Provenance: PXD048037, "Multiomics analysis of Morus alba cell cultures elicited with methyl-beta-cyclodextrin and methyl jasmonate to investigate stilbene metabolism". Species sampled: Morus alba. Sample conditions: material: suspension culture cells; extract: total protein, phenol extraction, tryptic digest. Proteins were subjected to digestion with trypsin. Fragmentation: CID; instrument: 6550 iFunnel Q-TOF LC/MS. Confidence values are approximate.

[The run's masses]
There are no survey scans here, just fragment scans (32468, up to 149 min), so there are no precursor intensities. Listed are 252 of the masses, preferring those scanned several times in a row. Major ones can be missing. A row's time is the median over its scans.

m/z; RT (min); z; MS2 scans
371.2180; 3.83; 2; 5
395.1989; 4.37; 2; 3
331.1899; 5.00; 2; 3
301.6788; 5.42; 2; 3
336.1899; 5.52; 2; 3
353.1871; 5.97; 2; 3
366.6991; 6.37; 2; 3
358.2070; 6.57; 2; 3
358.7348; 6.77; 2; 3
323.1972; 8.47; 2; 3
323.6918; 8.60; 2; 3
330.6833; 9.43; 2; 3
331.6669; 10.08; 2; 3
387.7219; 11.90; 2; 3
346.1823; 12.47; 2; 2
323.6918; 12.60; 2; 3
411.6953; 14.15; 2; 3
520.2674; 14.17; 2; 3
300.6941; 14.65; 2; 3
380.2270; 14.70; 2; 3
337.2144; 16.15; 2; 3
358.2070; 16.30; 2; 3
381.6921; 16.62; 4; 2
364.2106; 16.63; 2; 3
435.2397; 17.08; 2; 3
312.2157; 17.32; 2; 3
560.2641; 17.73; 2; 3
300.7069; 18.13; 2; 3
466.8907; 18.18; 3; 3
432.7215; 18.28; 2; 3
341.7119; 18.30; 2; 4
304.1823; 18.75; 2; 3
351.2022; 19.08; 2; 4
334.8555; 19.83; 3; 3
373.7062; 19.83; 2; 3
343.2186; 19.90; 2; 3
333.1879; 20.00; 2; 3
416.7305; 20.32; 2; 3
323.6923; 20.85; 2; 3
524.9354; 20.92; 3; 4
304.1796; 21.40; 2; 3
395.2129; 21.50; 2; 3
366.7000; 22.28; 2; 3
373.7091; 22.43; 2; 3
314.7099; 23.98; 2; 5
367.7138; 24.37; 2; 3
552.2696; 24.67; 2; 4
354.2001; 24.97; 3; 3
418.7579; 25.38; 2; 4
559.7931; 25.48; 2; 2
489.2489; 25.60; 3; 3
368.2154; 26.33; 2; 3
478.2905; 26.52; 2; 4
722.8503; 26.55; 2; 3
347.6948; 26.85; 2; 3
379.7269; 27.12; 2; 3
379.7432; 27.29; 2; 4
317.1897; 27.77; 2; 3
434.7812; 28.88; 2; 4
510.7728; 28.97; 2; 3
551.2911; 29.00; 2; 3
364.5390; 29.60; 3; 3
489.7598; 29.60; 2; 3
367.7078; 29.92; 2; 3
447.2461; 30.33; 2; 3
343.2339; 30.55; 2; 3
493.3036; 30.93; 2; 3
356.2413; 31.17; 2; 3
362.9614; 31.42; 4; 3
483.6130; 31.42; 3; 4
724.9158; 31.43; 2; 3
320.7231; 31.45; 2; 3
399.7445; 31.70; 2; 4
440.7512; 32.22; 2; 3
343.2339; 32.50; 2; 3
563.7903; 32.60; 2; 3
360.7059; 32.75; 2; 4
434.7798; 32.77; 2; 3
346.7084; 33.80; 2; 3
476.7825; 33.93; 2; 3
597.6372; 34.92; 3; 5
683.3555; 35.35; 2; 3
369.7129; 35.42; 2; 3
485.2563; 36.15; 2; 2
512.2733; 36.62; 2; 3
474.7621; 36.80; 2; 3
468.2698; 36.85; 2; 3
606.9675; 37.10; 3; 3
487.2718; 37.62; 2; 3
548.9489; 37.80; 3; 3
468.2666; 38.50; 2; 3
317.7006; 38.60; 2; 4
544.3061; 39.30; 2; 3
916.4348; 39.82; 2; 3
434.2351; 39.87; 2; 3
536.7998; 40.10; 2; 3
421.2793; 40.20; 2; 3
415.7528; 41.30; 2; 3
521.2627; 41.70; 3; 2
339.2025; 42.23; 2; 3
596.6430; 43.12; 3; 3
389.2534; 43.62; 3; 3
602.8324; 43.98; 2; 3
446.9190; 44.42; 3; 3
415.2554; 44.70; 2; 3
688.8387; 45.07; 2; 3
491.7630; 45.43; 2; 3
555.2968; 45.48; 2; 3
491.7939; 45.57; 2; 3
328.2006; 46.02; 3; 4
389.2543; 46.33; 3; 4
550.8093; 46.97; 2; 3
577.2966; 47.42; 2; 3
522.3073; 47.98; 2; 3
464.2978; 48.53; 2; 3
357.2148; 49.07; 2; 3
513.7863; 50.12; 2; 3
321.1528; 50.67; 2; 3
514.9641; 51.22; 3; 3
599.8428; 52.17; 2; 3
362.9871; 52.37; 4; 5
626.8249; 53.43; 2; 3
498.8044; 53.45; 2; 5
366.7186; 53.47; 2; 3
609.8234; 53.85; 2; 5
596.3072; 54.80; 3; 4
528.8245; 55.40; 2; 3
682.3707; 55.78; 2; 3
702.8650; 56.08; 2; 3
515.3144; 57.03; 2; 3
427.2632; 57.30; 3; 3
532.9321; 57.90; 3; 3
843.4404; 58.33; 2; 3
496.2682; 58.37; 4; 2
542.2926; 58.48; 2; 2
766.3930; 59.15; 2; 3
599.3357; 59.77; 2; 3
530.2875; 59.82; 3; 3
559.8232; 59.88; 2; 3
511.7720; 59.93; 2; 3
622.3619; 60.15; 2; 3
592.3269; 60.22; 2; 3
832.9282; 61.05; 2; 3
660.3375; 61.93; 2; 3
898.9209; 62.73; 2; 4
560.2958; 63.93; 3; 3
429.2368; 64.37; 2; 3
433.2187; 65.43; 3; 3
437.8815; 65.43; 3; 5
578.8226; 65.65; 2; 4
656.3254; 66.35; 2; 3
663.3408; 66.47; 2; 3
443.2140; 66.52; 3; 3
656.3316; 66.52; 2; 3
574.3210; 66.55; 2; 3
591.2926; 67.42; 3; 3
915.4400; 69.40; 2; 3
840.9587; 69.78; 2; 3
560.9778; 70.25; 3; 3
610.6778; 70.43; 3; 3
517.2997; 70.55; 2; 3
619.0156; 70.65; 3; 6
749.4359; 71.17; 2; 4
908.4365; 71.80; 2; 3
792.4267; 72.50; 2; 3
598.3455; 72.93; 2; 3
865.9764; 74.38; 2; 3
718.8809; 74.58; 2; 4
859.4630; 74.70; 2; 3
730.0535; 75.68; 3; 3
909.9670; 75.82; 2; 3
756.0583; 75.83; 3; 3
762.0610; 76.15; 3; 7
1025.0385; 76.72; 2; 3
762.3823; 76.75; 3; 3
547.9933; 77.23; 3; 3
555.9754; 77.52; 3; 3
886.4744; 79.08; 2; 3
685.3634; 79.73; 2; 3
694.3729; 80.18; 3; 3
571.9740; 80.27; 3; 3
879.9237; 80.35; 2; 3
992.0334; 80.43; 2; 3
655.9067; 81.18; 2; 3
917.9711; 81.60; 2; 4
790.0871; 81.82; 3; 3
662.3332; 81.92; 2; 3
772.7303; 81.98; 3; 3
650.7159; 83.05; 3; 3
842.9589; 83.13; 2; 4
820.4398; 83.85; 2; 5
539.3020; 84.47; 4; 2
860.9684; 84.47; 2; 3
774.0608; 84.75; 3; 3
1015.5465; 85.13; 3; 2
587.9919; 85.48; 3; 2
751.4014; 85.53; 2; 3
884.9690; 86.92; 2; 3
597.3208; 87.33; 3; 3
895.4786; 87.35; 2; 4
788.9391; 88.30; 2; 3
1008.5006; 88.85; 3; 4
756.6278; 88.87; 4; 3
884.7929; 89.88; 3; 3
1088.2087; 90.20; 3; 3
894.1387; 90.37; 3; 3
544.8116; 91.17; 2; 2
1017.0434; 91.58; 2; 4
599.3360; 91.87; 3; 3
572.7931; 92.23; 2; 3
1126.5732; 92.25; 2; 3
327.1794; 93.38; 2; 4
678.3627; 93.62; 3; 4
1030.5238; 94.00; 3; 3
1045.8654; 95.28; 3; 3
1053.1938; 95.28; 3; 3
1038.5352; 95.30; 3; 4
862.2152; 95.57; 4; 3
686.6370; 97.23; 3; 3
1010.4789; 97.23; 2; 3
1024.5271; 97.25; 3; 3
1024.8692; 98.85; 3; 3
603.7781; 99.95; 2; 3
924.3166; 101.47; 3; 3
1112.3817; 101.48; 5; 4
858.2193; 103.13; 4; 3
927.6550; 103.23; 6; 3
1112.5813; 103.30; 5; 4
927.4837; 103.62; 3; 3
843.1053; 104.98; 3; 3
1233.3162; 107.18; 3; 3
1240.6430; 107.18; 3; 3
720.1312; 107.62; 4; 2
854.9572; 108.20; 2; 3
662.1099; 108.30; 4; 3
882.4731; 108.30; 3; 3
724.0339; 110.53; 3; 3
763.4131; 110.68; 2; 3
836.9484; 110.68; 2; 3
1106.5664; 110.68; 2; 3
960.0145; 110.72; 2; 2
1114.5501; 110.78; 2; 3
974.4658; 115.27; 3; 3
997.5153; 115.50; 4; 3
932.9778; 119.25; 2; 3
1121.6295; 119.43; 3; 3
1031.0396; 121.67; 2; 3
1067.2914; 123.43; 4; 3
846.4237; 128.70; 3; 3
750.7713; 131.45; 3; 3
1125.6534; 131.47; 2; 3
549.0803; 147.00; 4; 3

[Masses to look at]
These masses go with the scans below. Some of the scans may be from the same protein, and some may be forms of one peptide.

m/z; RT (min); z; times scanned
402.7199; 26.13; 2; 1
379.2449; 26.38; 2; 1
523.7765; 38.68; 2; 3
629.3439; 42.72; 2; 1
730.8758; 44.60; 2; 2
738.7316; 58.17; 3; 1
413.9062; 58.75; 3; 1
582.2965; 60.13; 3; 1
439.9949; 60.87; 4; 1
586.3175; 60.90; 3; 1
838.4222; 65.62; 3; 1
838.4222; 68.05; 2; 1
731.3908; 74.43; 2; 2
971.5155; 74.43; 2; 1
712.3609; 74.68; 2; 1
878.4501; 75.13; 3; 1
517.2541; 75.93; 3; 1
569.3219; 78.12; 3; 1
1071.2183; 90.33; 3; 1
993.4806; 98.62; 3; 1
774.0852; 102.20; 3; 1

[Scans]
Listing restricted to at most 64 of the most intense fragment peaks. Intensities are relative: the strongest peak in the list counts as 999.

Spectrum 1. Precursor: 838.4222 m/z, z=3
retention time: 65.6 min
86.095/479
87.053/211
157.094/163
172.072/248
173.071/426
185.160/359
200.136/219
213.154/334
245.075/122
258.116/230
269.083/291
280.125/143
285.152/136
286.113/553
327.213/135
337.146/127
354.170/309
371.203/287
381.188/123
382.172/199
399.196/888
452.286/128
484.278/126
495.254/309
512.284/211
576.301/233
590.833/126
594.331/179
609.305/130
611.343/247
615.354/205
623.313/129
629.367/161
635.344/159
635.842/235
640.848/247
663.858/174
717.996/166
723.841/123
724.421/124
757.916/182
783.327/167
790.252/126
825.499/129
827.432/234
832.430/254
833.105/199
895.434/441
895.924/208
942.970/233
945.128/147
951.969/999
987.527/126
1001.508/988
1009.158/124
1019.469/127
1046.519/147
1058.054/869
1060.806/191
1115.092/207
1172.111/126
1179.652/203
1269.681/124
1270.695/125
Identified fragments: -
Plausible peptides: unknown

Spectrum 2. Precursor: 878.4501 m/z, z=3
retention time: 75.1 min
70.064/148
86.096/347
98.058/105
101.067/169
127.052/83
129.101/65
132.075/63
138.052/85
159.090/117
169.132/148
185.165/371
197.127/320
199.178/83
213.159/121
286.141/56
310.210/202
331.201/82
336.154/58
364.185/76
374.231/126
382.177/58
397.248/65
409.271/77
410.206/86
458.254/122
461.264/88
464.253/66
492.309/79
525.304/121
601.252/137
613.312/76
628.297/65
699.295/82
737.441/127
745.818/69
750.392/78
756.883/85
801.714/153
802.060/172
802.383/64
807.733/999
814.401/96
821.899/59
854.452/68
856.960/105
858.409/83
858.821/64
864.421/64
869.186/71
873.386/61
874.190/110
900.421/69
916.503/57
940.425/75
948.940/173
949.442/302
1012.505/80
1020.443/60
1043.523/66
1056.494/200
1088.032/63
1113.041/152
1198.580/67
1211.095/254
Identified fragments:
70.06	immonium P
86.10	immonium L/I
159.09	immonium W
185.17	a2
213.16	b2
310.21	b3
464.25	y4
525.30	internal PVLSQ
737.44	b7
756.88	y13^2+
807.73	y22^3+
814.40	y14^2+
854.45	y7
900.42	y16^2+
940.43	y17-NH3^2+
948.94	y17^2+
949.44	y17^2+ isotope
1012.51	y9
1056.49	y19^2+
1113.04	y20^2+
1198.58	y11
1211.10	y22^2+
Plausible peptides: {"IVPVLSQPGDDWKGETGYVQAAFR": "99%"}
Protein: Fruit protein (L484_025863, W9R2Q3, Morus notabilis)

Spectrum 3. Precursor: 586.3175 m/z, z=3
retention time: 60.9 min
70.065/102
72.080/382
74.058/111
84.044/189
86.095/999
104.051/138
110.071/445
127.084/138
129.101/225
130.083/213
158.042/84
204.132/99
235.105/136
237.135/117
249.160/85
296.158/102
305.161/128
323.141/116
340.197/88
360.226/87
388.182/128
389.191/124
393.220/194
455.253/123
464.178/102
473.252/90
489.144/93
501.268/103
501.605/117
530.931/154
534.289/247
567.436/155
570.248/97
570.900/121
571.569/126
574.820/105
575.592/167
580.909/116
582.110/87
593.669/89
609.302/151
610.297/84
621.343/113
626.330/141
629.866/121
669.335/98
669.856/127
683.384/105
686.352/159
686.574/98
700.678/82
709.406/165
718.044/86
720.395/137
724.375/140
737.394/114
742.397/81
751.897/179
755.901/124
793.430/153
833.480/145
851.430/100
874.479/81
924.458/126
Identified fragments:
70.07	immonium P
72.08	immonium V
86.10	immonium L/I
104.05	immonium M
110.07	immonium H
129.10	a2
130.08	y1-NH3
204.13	y2
305.16	y6^2+
323.14	internal AHN
340.20	y4-H2O
393.22	b4
501.27	y14^3+
501.61	y14^3+ isotope
534.29	y15^3+
574.82	b11^2+
609.30	y6
621.34	b6
626.33	y12^2+
720.40	b7
742.40	y14-H2O^2+
793.43	y8
833.48	b8
924.46	y9
Plausible peptides: {"GVVHIDVIMLAHNPGGK": "90%"}
Protein: Caffeic acid 3-O-methyltransferase (L484_003471, W9R5L1, Morus notabilis)

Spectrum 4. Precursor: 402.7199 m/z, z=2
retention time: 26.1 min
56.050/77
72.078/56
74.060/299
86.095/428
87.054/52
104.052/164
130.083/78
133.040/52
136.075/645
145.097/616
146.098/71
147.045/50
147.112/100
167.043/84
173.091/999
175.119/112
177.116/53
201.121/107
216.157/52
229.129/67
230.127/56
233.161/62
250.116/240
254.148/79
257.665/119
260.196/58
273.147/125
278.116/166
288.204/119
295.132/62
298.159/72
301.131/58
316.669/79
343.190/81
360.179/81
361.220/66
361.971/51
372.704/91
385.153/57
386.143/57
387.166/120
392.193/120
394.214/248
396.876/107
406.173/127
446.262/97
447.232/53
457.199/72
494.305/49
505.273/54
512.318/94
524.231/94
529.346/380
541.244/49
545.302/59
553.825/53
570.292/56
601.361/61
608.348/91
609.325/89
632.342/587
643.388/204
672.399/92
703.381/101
Identified fragments:
72.08	immonium V
74.06	a1
145.10	a2
147.11	y1
173.09	b2
316.67	y5^2+
343.19	y6-H2O^2+
387.17	internal AWE
446.26	y4
541.24	b5-H2O
632.34	y5
703.38	y6
Plausible peptides: {"TAWEAVK": "85%"}
Protein: 2-isopropylmalate synthase (L484_024708, W9R4M5, Morus notabilis)

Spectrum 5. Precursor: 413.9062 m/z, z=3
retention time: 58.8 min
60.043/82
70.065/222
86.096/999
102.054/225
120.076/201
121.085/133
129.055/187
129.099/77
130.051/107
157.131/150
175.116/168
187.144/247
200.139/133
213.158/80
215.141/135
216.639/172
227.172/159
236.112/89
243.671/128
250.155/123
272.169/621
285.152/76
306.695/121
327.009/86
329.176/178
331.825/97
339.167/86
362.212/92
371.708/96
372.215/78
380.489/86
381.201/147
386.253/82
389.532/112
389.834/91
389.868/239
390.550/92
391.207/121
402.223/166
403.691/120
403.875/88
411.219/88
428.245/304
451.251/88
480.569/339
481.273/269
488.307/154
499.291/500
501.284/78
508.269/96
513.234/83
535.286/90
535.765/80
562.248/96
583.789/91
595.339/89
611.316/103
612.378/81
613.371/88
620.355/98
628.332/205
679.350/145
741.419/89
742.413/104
Identified fragments:
70.07	immonium P
86.10	immonium L/I
102.05	immonium E
175.12	y1
187.14	a2
215.14	b2
250.16	y4^2+
272.17	y2
329.18	b3
362.21	y6-H2O^2+
411.22	b4-NH3
428.25	b4
481.27	b5-H2O
499.29	b5
595.34	b6-NH3
611.32	y5-NH3
612.38	b6
620.36	prec^2+
628.33	y5
741.42	b7
Plausible peptides: {"TLNVALENLPR": "99%"}
Protein: EF-hand domain-containing protein (L484_003233, W9QG68, Morus notabilis)

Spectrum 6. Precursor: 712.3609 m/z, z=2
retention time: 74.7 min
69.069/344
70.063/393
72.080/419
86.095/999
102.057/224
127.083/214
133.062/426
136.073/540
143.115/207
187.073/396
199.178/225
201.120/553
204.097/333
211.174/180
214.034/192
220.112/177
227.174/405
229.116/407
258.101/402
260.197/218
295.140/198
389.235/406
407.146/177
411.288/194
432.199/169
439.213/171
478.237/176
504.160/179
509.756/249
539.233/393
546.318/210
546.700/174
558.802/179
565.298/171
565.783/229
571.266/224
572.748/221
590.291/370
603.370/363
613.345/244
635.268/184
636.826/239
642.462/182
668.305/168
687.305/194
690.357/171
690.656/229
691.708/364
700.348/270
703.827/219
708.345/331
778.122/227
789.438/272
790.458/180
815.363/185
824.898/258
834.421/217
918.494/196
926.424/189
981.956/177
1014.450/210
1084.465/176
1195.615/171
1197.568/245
Identified fragments:
86.10	immonium L/I
136.07	immonium Y
201.12	a2
229.12	b2
260.20	y2
389.24	y3
603.37	y5
635.27	b5
789.44	y6
918.49	y7
1195.62	y9
Plausible peptides: {"DLYNEWTIELK": "99%"}
Protein: Aspartate aminotransferase (L484_007268, W9S171, Morus notabilis)

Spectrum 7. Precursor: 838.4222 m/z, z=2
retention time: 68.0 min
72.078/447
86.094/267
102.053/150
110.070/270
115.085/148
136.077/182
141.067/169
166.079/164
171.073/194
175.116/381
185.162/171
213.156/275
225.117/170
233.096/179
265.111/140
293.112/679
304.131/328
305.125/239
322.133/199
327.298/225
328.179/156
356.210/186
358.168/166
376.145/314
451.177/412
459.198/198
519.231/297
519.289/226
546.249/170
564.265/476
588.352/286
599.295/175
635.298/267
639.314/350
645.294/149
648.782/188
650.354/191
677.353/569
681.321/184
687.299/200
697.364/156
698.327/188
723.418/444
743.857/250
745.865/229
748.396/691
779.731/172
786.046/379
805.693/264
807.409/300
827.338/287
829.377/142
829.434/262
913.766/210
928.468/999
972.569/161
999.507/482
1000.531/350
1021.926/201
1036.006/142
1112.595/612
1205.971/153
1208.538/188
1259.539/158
Identified fragments:
86.09	immonium L/I
136.08	immonium Y
141.07	b2-H2O
175.12	y1
304.13	b3-H2O
451.18	b4
546.25	b5-H2O
564.27	b5
677.35	b6
748.40	b7
829.43	prec-H2O^2+
928.47	y8
999.51	y9
1112.60	y10
Plausible peptides: {"GTYEIIAPEDIGLER": "90%"}
Protein: 2-isopropylmalate synthase (L484_024708, W9R4M5, Morus notabilis)

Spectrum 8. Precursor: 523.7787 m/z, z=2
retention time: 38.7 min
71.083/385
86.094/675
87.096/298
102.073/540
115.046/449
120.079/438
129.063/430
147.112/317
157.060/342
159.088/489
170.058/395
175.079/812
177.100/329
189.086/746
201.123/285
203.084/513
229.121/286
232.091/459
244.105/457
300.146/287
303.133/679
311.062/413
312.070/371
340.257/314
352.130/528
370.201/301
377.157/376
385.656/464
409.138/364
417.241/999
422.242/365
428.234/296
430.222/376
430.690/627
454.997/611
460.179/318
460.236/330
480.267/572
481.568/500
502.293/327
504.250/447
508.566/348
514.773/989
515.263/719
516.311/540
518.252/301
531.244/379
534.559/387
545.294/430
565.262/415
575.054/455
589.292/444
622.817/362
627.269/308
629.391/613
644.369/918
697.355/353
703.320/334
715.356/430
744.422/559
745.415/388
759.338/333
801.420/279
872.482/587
Identified fragments:
86.09	immonium L/I
157.06	b2-H2O
232.09	b3
303.13	b4
417.24	y3
428.23	y8-NH3^2+
480.27	y9^2+
514.77	prec-H2O^2+
515.26	prec-NH3^2+
516.31	y4
531.24	b6
629.39	y5
744.42	y6
759.34	b8
872.48	y8
Plausible peptides: {"SSGADLVEIR": "99%"}
Protein: Bifunctional 3-dehydroquinate dehydratase/shikimate dehydrogenase (L484_006716, W9RA22, Morus notabilis)

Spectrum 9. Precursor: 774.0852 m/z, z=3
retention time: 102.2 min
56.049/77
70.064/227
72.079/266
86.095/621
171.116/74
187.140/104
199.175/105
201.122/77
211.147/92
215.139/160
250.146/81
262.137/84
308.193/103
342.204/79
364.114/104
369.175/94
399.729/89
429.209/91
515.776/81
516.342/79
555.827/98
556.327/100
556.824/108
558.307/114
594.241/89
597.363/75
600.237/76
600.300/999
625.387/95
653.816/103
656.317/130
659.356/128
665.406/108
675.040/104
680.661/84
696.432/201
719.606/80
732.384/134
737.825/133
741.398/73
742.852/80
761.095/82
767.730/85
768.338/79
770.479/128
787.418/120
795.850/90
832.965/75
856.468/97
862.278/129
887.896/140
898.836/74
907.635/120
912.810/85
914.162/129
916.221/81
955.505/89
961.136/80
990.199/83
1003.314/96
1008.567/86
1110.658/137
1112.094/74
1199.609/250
Identified fragments:
70.06	immonium P
72.08	immonium V
86.10	immonium L/I
171.12	b2
262.14	y2
308.19	internal LPP
600.30	y11^2+
625.39	b6
696.43	b7
1008.57	b11
1199.61	y11
Plausible peptides: {"VALDLLAPSAGLPPIGAIEEMDK": "90%"}
Protein: EF-hand domain-containing protein (L484_003233, W9QG68, Morus notabilis)

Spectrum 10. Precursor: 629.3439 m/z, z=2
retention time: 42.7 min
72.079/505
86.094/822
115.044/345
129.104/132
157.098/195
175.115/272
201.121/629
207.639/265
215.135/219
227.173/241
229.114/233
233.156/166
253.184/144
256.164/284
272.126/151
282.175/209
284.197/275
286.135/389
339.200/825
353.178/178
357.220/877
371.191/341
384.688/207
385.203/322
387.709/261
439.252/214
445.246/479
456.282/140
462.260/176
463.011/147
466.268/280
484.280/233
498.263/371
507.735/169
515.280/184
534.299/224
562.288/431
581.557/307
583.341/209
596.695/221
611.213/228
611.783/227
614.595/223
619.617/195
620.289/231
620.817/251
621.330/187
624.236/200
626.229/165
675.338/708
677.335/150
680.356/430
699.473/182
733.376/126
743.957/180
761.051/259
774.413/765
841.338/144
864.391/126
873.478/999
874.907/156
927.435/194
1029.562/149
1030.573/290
Identified fragments:
72.08	immonium V
86.09	immonium L/I
175.12	y1
201.12	a2
229.11	b2
256.16	internal GVV
286.14	b3
371.19	internal DGVV
385.20	b4
387.71	y7^2+
456.28	a5
466.27	b5-H2O
484.28	b5
515.28	y10^2+
583.34	b6
620.82	prec-NH3^2+
675.34	y6
680.36	b7-NH3
774.41	y7
873.48	y8
1029.56	y10
Plausible peptides: {"LDGVVVNGSLER": "90%"}
Protein: cysteine desulfurase (L484_007761, W9RYP8, Morus notabilis)

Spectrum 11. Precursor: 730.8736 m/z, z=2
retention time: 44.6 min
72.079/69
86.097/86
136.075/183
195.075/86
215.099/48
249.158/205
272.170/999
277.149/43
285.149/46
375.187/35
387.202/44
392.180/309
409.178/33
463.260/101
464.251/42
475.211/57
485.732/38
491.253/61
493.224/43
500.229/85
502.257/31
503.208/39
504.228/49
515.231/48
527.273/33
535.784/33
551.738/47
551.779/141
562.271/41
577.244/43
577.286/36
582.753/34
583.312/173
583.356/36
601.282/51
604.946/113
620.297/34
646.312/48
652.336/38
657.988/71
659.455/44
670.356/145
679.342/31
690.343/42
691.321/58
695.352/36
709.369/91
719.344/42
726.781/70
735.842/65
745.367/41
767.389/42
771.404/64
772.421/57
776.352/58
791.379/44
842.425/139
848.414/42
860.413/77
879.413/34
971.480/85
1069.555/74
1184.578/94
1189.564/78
Identified fragments:
72.08	immonium V
86.10	immonium L/I
136.08	immonium Y
249.16	a2
272.17	y2
277.15	b2
387.20	y3
392.18	b3
491.25	b4
583.31	y5
652.34	y6-H2O
670.36	y6
690.34	b6
771.40	y7
791.38	b7
842.43	y8
860.41	b8-H2O
1069.56	y10
1184.58	y11
1189.56	b11
Plausible peptides: {"YLDVQATSPVDPR": "99%"}
Protein: cysteine desulfurase (L484_007761, W9RYP8, Morus notabilis)

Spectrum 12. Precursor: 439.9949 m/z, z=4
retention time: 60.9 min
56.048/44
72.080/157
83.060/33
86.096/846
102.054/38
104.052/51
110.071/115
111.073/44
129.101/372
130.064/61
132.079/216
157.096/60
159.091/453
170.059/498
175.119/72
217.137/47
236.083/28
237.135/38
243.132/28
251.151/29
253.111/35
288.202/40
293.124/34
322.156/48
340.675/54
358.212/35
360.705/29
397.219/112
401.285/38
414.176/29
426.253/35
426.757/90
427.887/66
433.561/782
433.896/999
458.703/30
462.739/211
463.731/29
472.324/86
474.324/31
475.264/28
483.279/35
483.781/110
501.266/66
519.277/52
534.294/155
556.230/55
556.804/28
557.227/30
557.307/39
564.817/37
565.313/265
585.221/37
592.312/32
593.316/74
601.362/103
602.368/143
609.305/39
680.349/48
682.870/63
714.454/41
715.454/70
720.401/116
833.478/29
The same neutral mass as scan 3, in a different charge state and at about the same time. The peaks in common include that scan's b7, b8, y6, y14^3+ and y15^3+.
Identified fragments:
72.08	immonium V
86.10	immonium L/I
104.05	immonium M
110.07	immonium H
129.10	a2
157.10	b2
340.68	y7^2+
358.21	y4
360.71	b7^2+
397.22	y8^2+
462.74	y9^2+
501.27	y14^3+
519.28	y10^2+
534.29	y15^3+
609.31	y6
680.35	y7
682.87	y13^2+
720.40	b7
833.48	b8
Plausible peptides: {"GVVHIDVIMLAHNPGGK": "99%"}
Protein: Caffeic acid 3-O-methyltransferase (L484_003471, W9R5L1, Morus notabilis)
Probable second peptide in the scan: WYNHIEALLR, 3+, precursor 438.90. Ions: y1 175.12, y2 288.20, y3 401.29, y4 472.32, y5 601.36, y6 714.45

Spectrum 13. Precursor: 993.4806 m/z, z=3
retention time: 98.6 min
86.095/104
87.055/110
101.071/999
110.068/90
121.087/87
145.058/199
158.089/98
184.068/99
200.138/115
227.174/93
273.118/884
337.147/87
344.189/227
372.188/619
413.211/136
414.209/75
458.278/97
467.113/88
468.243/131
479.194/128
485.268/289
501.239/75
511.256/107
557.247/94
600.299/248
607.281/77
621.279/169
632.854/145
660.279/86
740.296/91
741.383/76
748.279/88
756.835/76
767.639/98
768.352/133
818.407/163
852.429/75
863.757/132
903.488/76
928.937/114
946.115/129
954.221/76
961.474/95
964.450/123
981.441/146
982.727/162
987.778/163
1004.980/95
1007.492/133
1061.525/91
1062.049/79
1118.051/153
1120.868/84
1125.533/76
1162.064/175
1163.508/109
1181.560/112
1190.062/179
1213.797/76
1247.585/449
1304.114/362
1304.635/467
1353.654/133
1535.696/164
Identified fragments:
86.10	immonium L/I
87.06	immonium N
101.07	immonium Q
273.12	b3
344.19	a4
372.19	b4
413.21	y3
468.24	b5-NH3
485.27	b5
600.30	b6
768.35	y13^2+
1007.49	y8
1118.05	y19^2+
1181.56	y21-NH3^2+
1190.06	y21^2+
1247.59	y22^2+
1304.11	y23^2+
1353.65	y24^2+
1535.70	y13
Plausible peptides: {"SGQVLDGSNIMELVGNEEVFSNFVEHK": "90%"}
Protein: EF-hand domain-containing protein (L484_003233, W9QG68, Morus notabilis)

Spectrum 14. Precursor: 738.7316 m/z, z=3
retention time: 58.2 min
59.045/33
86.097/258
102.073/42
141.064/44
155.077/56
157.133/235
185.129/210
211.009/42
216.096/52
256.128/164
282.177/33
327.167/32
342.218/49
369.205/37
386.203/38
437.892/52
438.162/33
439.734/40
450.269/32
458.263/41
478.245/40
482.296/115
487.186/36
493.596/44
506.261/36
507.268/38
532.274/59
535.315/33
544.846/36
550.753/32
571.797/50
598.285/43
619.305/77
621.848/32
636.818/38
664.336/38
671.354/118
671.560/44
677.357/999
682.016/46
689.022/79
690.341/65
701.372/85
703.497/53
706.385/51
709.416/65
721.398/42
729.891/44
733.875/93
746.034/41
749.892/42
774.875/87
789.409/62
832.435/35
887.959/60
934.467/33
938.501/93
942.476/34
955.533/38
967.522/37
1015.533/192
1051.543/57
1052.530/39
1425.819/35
Identified fragments:
86.10	immonium L/I
157.13	a2
185.13	b2
216.10	internal ASG
256.13	internal PGT
282.18	b3
327.17	internal APGT
386.20	y3-H2O
482.30	internal PGTLL
532.27	y5
535.32	b6-H2O
619.31	y6
636.82	y12-NH3^2+
677.36	y20^3+
690.34	y7
774.88	y15^2+
789.41	y8
887.96	y17^2+
938.50	y18^2+
1015.53	y20^2+
1051.54	y10
Plausible peptides: {"IAPGTLLGTTHTYVVASGAQEK": "90%"}
Protein: Splicing factor 3B subunit 2 (L484_012118, W9RNM3, Morus notabilis)

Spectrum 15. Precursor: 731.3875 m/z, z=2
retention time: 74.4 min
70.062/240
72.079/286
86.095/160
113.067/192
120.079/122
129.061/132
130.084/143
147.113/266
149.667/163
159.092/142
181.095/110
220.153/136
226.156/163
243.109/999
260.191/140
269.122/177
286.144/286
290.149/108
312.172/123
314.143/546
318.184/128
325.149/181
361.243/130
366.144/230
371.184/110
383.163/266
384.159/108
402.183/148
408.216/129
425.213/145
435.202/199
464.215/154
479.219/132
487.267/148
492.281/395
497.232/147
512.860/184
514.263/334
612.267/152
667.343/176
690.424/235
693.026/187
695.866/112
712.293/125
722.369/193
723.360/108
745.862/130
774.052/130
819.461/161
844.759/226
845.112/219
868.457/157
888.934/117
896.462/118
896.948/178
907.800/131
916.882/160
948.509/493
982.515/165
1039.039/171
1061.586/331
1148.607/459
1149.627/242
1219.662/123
Identified fragments:
72.08	immonium V
86.10	immonium L/I
130.08	y1-NH3
147.11	y1
243.11	b3
314.14	b4
361.24	y3
383.16	b5-H2O
492.28	y4
497.23	b6-NH3
514.26	b6
667.34	y12^2+
690.42	y6
695.87	y13^2+
722.37	prec-H2O^2+
819.46	y7
948.51	y8
1061.59	y9
1148.61	y10
1219.66	y11
Plausible peptides: {"AGNASLEEVVMTLK": "99%"}
Protein: 2-isopropylmalate synthase (L484_024708, W9R4M5, Morus notabilis)

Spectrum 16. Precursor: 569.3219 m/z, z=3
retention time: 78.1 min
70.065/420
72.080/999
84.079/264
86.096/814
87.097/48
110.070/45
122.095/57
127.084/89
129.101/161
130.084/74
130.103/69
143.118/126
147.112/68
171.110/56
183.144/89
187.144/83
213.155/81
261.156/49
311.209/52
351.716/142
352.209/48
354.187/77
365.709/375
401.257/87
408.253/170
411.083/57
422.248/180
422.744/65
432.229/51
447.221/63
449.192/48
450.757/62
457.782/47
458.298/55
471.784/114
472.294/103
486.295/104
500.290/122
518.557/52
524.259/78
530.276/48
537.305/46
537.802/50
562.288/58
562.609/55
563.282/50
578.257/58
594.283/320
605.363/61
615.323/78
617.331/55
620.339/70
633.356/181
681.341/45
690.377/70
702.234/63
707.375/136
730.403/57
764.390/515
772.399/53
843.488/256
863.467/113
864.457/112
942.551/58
Identified fragments:
70.07	immonium P
72.08	immonium V
84.08	immonium K-NH3
86.10	immonium L/I
129.10	y1-H2O
130.08	y1-NH3
143.12	internal GL-CO
147.11	y1
171.11	internal GL
261.16	y2
354.19	y6^2+
365.71	b6^2+
422.25	b7^2+
432.23	y8^2+
447.22	internal LADF
471.78	b8^2+
500.29	b9^2+
537.31	y10^2+
537.80	y10^2+ isotope
594.28	y5
605.36	a5
633.36	b5
707.38	y6
730.40	b6
764.39	y7
843.49	b7
863.47	y8
942.55	b8
Plausible peptides: {"VKEYLPIVGLADFNK": "99%"}
Protein: Aspartate aminotransferase (L484_007268, W9S171, Morus notabilis)

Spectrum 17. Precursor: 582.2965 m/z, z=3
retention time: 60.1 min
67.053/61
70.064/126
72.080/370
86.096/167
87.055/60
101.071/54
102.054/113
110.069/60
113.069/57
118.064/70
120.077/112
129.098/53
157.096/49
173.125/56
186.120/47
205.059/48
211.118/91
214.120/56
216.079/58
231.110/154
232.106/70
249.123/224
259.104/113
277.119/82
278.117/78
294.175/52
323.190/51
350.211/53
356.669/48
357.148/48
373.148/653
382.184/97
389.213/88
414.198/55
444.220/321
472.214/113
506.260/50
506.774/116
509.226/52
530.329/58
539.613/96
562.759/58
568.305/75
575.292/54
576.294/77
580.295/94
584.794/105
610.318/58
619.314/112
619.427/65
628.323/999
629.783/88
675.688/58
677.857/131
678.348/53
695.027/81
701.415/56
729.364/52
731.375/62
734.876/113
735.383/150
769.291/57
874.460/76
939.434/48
Identified fragments:
70.06	immonium P
72.08	immonium V
86.10	immonium L/I
87.06	immonium N
101.07	immonium Q
102.05	a1
110.07	immonium H
186.12	y4-NH3^2+
214.12	internal NV
249.12	a2
259.10	b2-H2O
277.12	b2
294.18	y6^2+
373.15	b3-H2O
382.18	internal PFH
472.21	b4-H2O
506.26	y10^2+
576.29	prec-H2O^3+
619.31	y12-H2O^2+
628.32	y12^2+
677.86	y13^2+
734.88	y14^2+
735.38	y14^2+ isotope
874.46	y9
Plausible peptides: {"EFNVPFHTDAAQALGK": "90%"}
Protein: cysteine desulfurase (L484_007761, W9RYP8, Morus notabilis)

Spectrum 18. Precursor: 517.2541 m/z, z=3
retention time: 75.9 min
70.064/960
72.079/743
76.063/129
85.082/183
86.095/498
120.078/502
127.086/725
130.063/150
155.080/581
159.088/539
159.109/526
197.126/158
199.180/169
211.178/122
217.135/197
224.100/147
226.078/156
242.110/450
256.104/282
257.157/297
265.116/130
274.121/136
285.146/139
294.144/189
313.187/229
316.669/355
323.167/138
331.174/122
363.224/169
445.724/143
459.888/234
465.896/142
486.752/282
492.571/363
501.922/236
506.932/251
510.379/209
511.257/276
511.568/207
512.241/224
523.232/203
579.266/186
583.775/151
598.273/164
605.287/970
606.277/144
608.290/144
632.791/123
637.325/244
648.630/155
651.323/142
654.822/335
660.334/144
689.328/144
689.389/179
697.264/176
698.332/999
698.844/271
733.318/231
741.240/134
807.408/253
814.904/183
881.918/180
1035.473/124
Identified fragments:
70.06	immonium P
72.08	immonium V
120.08	immonium F
127.09	a2
155.08	b2
159.09	immonium W
224.10	b3-H2O
242.11	b3
323.17	b4-H2O
445.72	y8-H2O^2+
511.26	prec-H2O^3+
511.57	prec-NH3^3+
512.24	y9^2+
605.29	y10^2+
654.82	y11^2+
660.33	y6
689.33	y12-H2O^2+
698.33	y12^2+
807.41	y7
Plausible peptides: {"GPSVWDTFAHTFGK": "90%"}
Protein: Beta-glucosidase 40 (L484_006655, W9S283, Morus notabilis)

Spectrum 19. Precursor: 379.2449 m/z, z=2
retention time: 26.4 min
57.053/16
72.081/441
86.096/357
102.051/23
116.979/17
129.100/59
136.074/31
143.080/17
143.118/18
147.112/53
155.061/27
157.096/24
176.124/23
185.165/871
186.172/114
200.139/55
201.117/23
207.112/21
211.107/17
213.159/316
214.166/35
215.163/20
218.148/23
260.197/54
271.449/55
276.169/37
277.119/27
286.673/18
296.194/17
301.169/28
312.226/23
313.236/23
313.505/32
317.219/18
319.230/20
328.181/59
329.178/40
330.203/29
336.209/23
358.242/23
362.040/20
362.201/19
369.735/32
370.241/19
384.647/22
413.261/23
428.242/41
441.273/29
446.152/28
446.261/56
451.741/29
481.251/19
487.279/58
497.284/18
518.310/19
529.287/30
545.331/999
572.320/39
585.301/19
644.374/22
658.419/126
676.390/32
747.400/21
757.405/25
Identified fragments:
72.08	immonium V
86.10	immonium L/I
147.11	y1
185.17	a2
200.14	y2-H2O
213.16	b2
218.15	y2
312.23	b3
317.22	y3
370.24	prec-H2O^2+
441.27	b4
446.26	y4
545.33	y5
658.42	y6
Plausible peptides: {"VIVEVAK": "99%"}
Protein: Serine/arginine-rich splicing factor 4 (L484_017255, W9RFT1, Morus notabilis)

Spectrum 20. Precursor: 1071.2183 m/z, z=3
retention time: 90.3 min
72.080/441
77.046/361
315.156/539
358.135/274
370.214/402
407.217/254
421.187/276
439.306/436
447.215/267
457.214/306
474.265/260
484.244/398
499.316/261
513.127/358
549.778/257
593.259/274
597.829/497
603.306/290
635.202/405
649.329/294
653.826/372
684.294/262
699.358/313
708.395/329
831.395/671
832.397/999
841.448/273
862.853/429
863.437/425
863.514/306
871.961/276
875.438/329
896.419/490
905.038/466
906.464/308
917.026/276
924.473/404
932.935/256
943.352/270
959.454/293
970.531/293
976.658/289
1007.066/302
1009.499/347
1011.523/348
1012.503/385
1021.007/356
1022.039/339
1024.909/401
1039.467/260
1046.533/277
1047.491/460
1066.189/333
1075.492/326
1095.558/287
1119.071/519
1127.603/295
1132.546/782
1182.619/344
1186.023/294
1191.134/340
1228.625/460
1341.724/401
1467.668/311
Identified fragments:
72.08	immonium V
358.14	internal NNE
474.27	y4
597.83	b12-H2O^2+
603.31	y5
699.36	b14-NH3^2+
831.40	y7
959.45	y8
1012.50	b20-NH3^2+
1021.01	b20^2+
1095.56	b11-H2O
1182.62	b23-NH3^2+
1191.13	b23^2+
1228.63	y11
1341.72	y12
Plausible peptides: {"SSIRPDTGLVSVMAVNNEIGVIQPMEEIGR": "60%"}
Protein: cysteine desulfurase (L484_007761, W9RYP8, Morus notabilis), if the peptide is right

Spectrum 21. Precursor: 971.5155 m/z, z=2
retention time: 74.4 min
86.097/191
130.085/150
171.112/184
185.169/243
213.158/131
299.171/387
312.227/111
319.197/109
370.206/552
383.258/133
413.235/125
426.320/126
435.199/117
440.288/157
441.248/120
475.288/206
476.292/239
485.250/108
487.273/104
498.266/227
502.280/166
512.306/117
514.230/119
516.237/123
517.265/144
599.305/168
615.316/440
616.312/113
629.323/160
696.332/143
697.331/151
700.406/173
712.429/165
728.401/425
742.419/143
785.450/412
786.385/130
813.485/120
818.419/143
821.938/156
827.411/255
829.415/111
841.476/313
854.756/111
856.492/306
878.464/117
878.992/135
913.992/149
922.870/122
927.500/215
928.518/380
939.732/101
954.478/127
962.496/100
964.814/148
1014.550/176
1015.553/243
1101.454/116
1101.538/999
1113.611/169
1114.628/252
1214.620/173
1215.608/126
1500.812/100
Identified fragments:
86.10	immonium L/I
130.09	y1-NH3
213.16	b2
312.23	b3
319.20	y3
383.26	b4
413.24	internal IVAE
502.28	y5-NH3
512.31	b5
599.31	y12-NH3^2+
615.32	b6
700.41	a7
728.40	b7
813.49	a8
818.42	y8
841.48	b8
962.50	prec-H2O^2+
1101.54	y11
1214.62	y12
Plausible peptides: {"VIVAECILPDAPDSSLATK": "99%"}
Protein: Caffeic acid 3-O-methyltransferase (L484_003471, W9R5L1, Morus notabilis)

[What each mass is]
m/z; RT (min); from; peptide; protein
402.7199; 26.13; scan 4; TAWEAVK; 2-isopropylmalate synthase (W9R4M5)
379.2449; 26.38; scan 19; VIVEVAK; Serine/arginine-rich splicing factor 4 (W9RFT1)
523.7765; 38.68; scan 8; SSGADLVEIR; Bifunctional 3-dehydroquinate dehydratase/shikimate dehydrogenase (W9RA22)
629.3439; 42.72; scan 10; LDGVVVNGSLER; cysteine desulfurase (W9RYP8)
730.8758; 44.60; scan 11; YLDVQATSPVDPR; cysteine desulfurase (W9RYP8)
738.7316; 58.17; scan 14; IAPGTLLGTTHTYVVASGAQEK; Splicing factor 3B subunit 2 (W9RNM3)
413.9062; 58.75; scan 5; TLNVALENLPR; EF-hand domain-containing protein (W9QG68)
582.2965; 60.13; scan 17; EFNVPFHTDAAQALGK; cysteine desulfurase (W9RYP8)
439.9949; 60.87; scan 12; GVVHIDVIMLAHNPGGK; Caffeic acid 3-O-methyltransferase (W9R5L1)
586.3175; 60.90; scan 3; GVVHIDVIMLAHNPGGK; Caffeic acid 3-O-methyltransferase (W9R5L1)
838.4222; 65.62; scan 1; unlabelled; -
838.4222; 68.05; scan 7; GTYEIIAPEDIGLER; 2-isopropylmalate synthase (W9R4M5)
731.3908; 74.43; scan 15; AGNASLEEVVMTLK; 2-isopropylmalate synthase (W9R4M5)
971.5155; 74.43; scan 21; VIVAECILPDAPDSSLATK; Caffeic acid 3-O-methyltransferase (W9R5L1)
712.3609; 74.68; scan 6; DLYNEWTIELK; Aspartate aminotransferase (W9S171)
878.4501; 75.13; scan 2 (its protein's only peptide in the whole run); IVPVLSQPGDDWKGETGYVQAAFR; Fruit protein (W9R2Q3) (rests on one peptide)
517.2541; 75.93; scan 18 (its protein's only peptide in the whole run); GPSVWDTFAHTFGK; Beta-glucosidase 40 (W9S283) (rests on one peptide)
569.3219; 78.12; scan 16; VKEYLPIVGLADFNK; Aspartate aminotransferase (W9S171)
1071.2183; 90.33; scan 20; SSIRPDTGLVSVMAVNNEIGVIQPMEEIGR (uncertain); cysteine desulfurase (W9RYP8), if the peptide is right
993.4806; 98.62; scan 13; SGQVLDGSNIMELVGNEEVFSNFVEHK; EF-hand domain-containing protein (W9QG68)
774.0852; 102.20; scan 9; VALDLLAPSAGLPPIGAIEEMDK; EF-hand domain-containing protein (W9QG68)

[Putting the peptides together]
- Scans 3, 12 and 21: 2 peptides of Caffeic acid 3-O-methyltransferase (L484_003471, W9R5L1, Morus notabilis). These scans cover residues 76-111 of its 149 residues.
- Scans 4, 7 and 15: 3 peptides of 2-isopropylmalate synthase (L484_024708, W9R4M5, Morus notabilis). These scans cover residues 181-187, 335-348 and 410-424 of its 637 residues.
- Scans 5, 9 and 13: 3 peptides of EF-hand domain-containing protein (L484_003233, W9QG68, Morus notabilis). These scans cover residues 23-49, 270-280 and 293-315 of its 380 residues.
- Scans 6 and 16: 2 peptides of Aspartate aminotransferase (L484_007268, W9S171, Morus notabilis). These scans cover residues 124-138 and 365-375 of its 463 residues.
- Scans 10, 11 and 17: 3 peptides of cysteine desulfurase (L484_007761, W9RYP8, Morus notabilis). These scans cover residues 61-73, 225-240 and 338-349 of its 458 residues. Scan 20 may belong here too.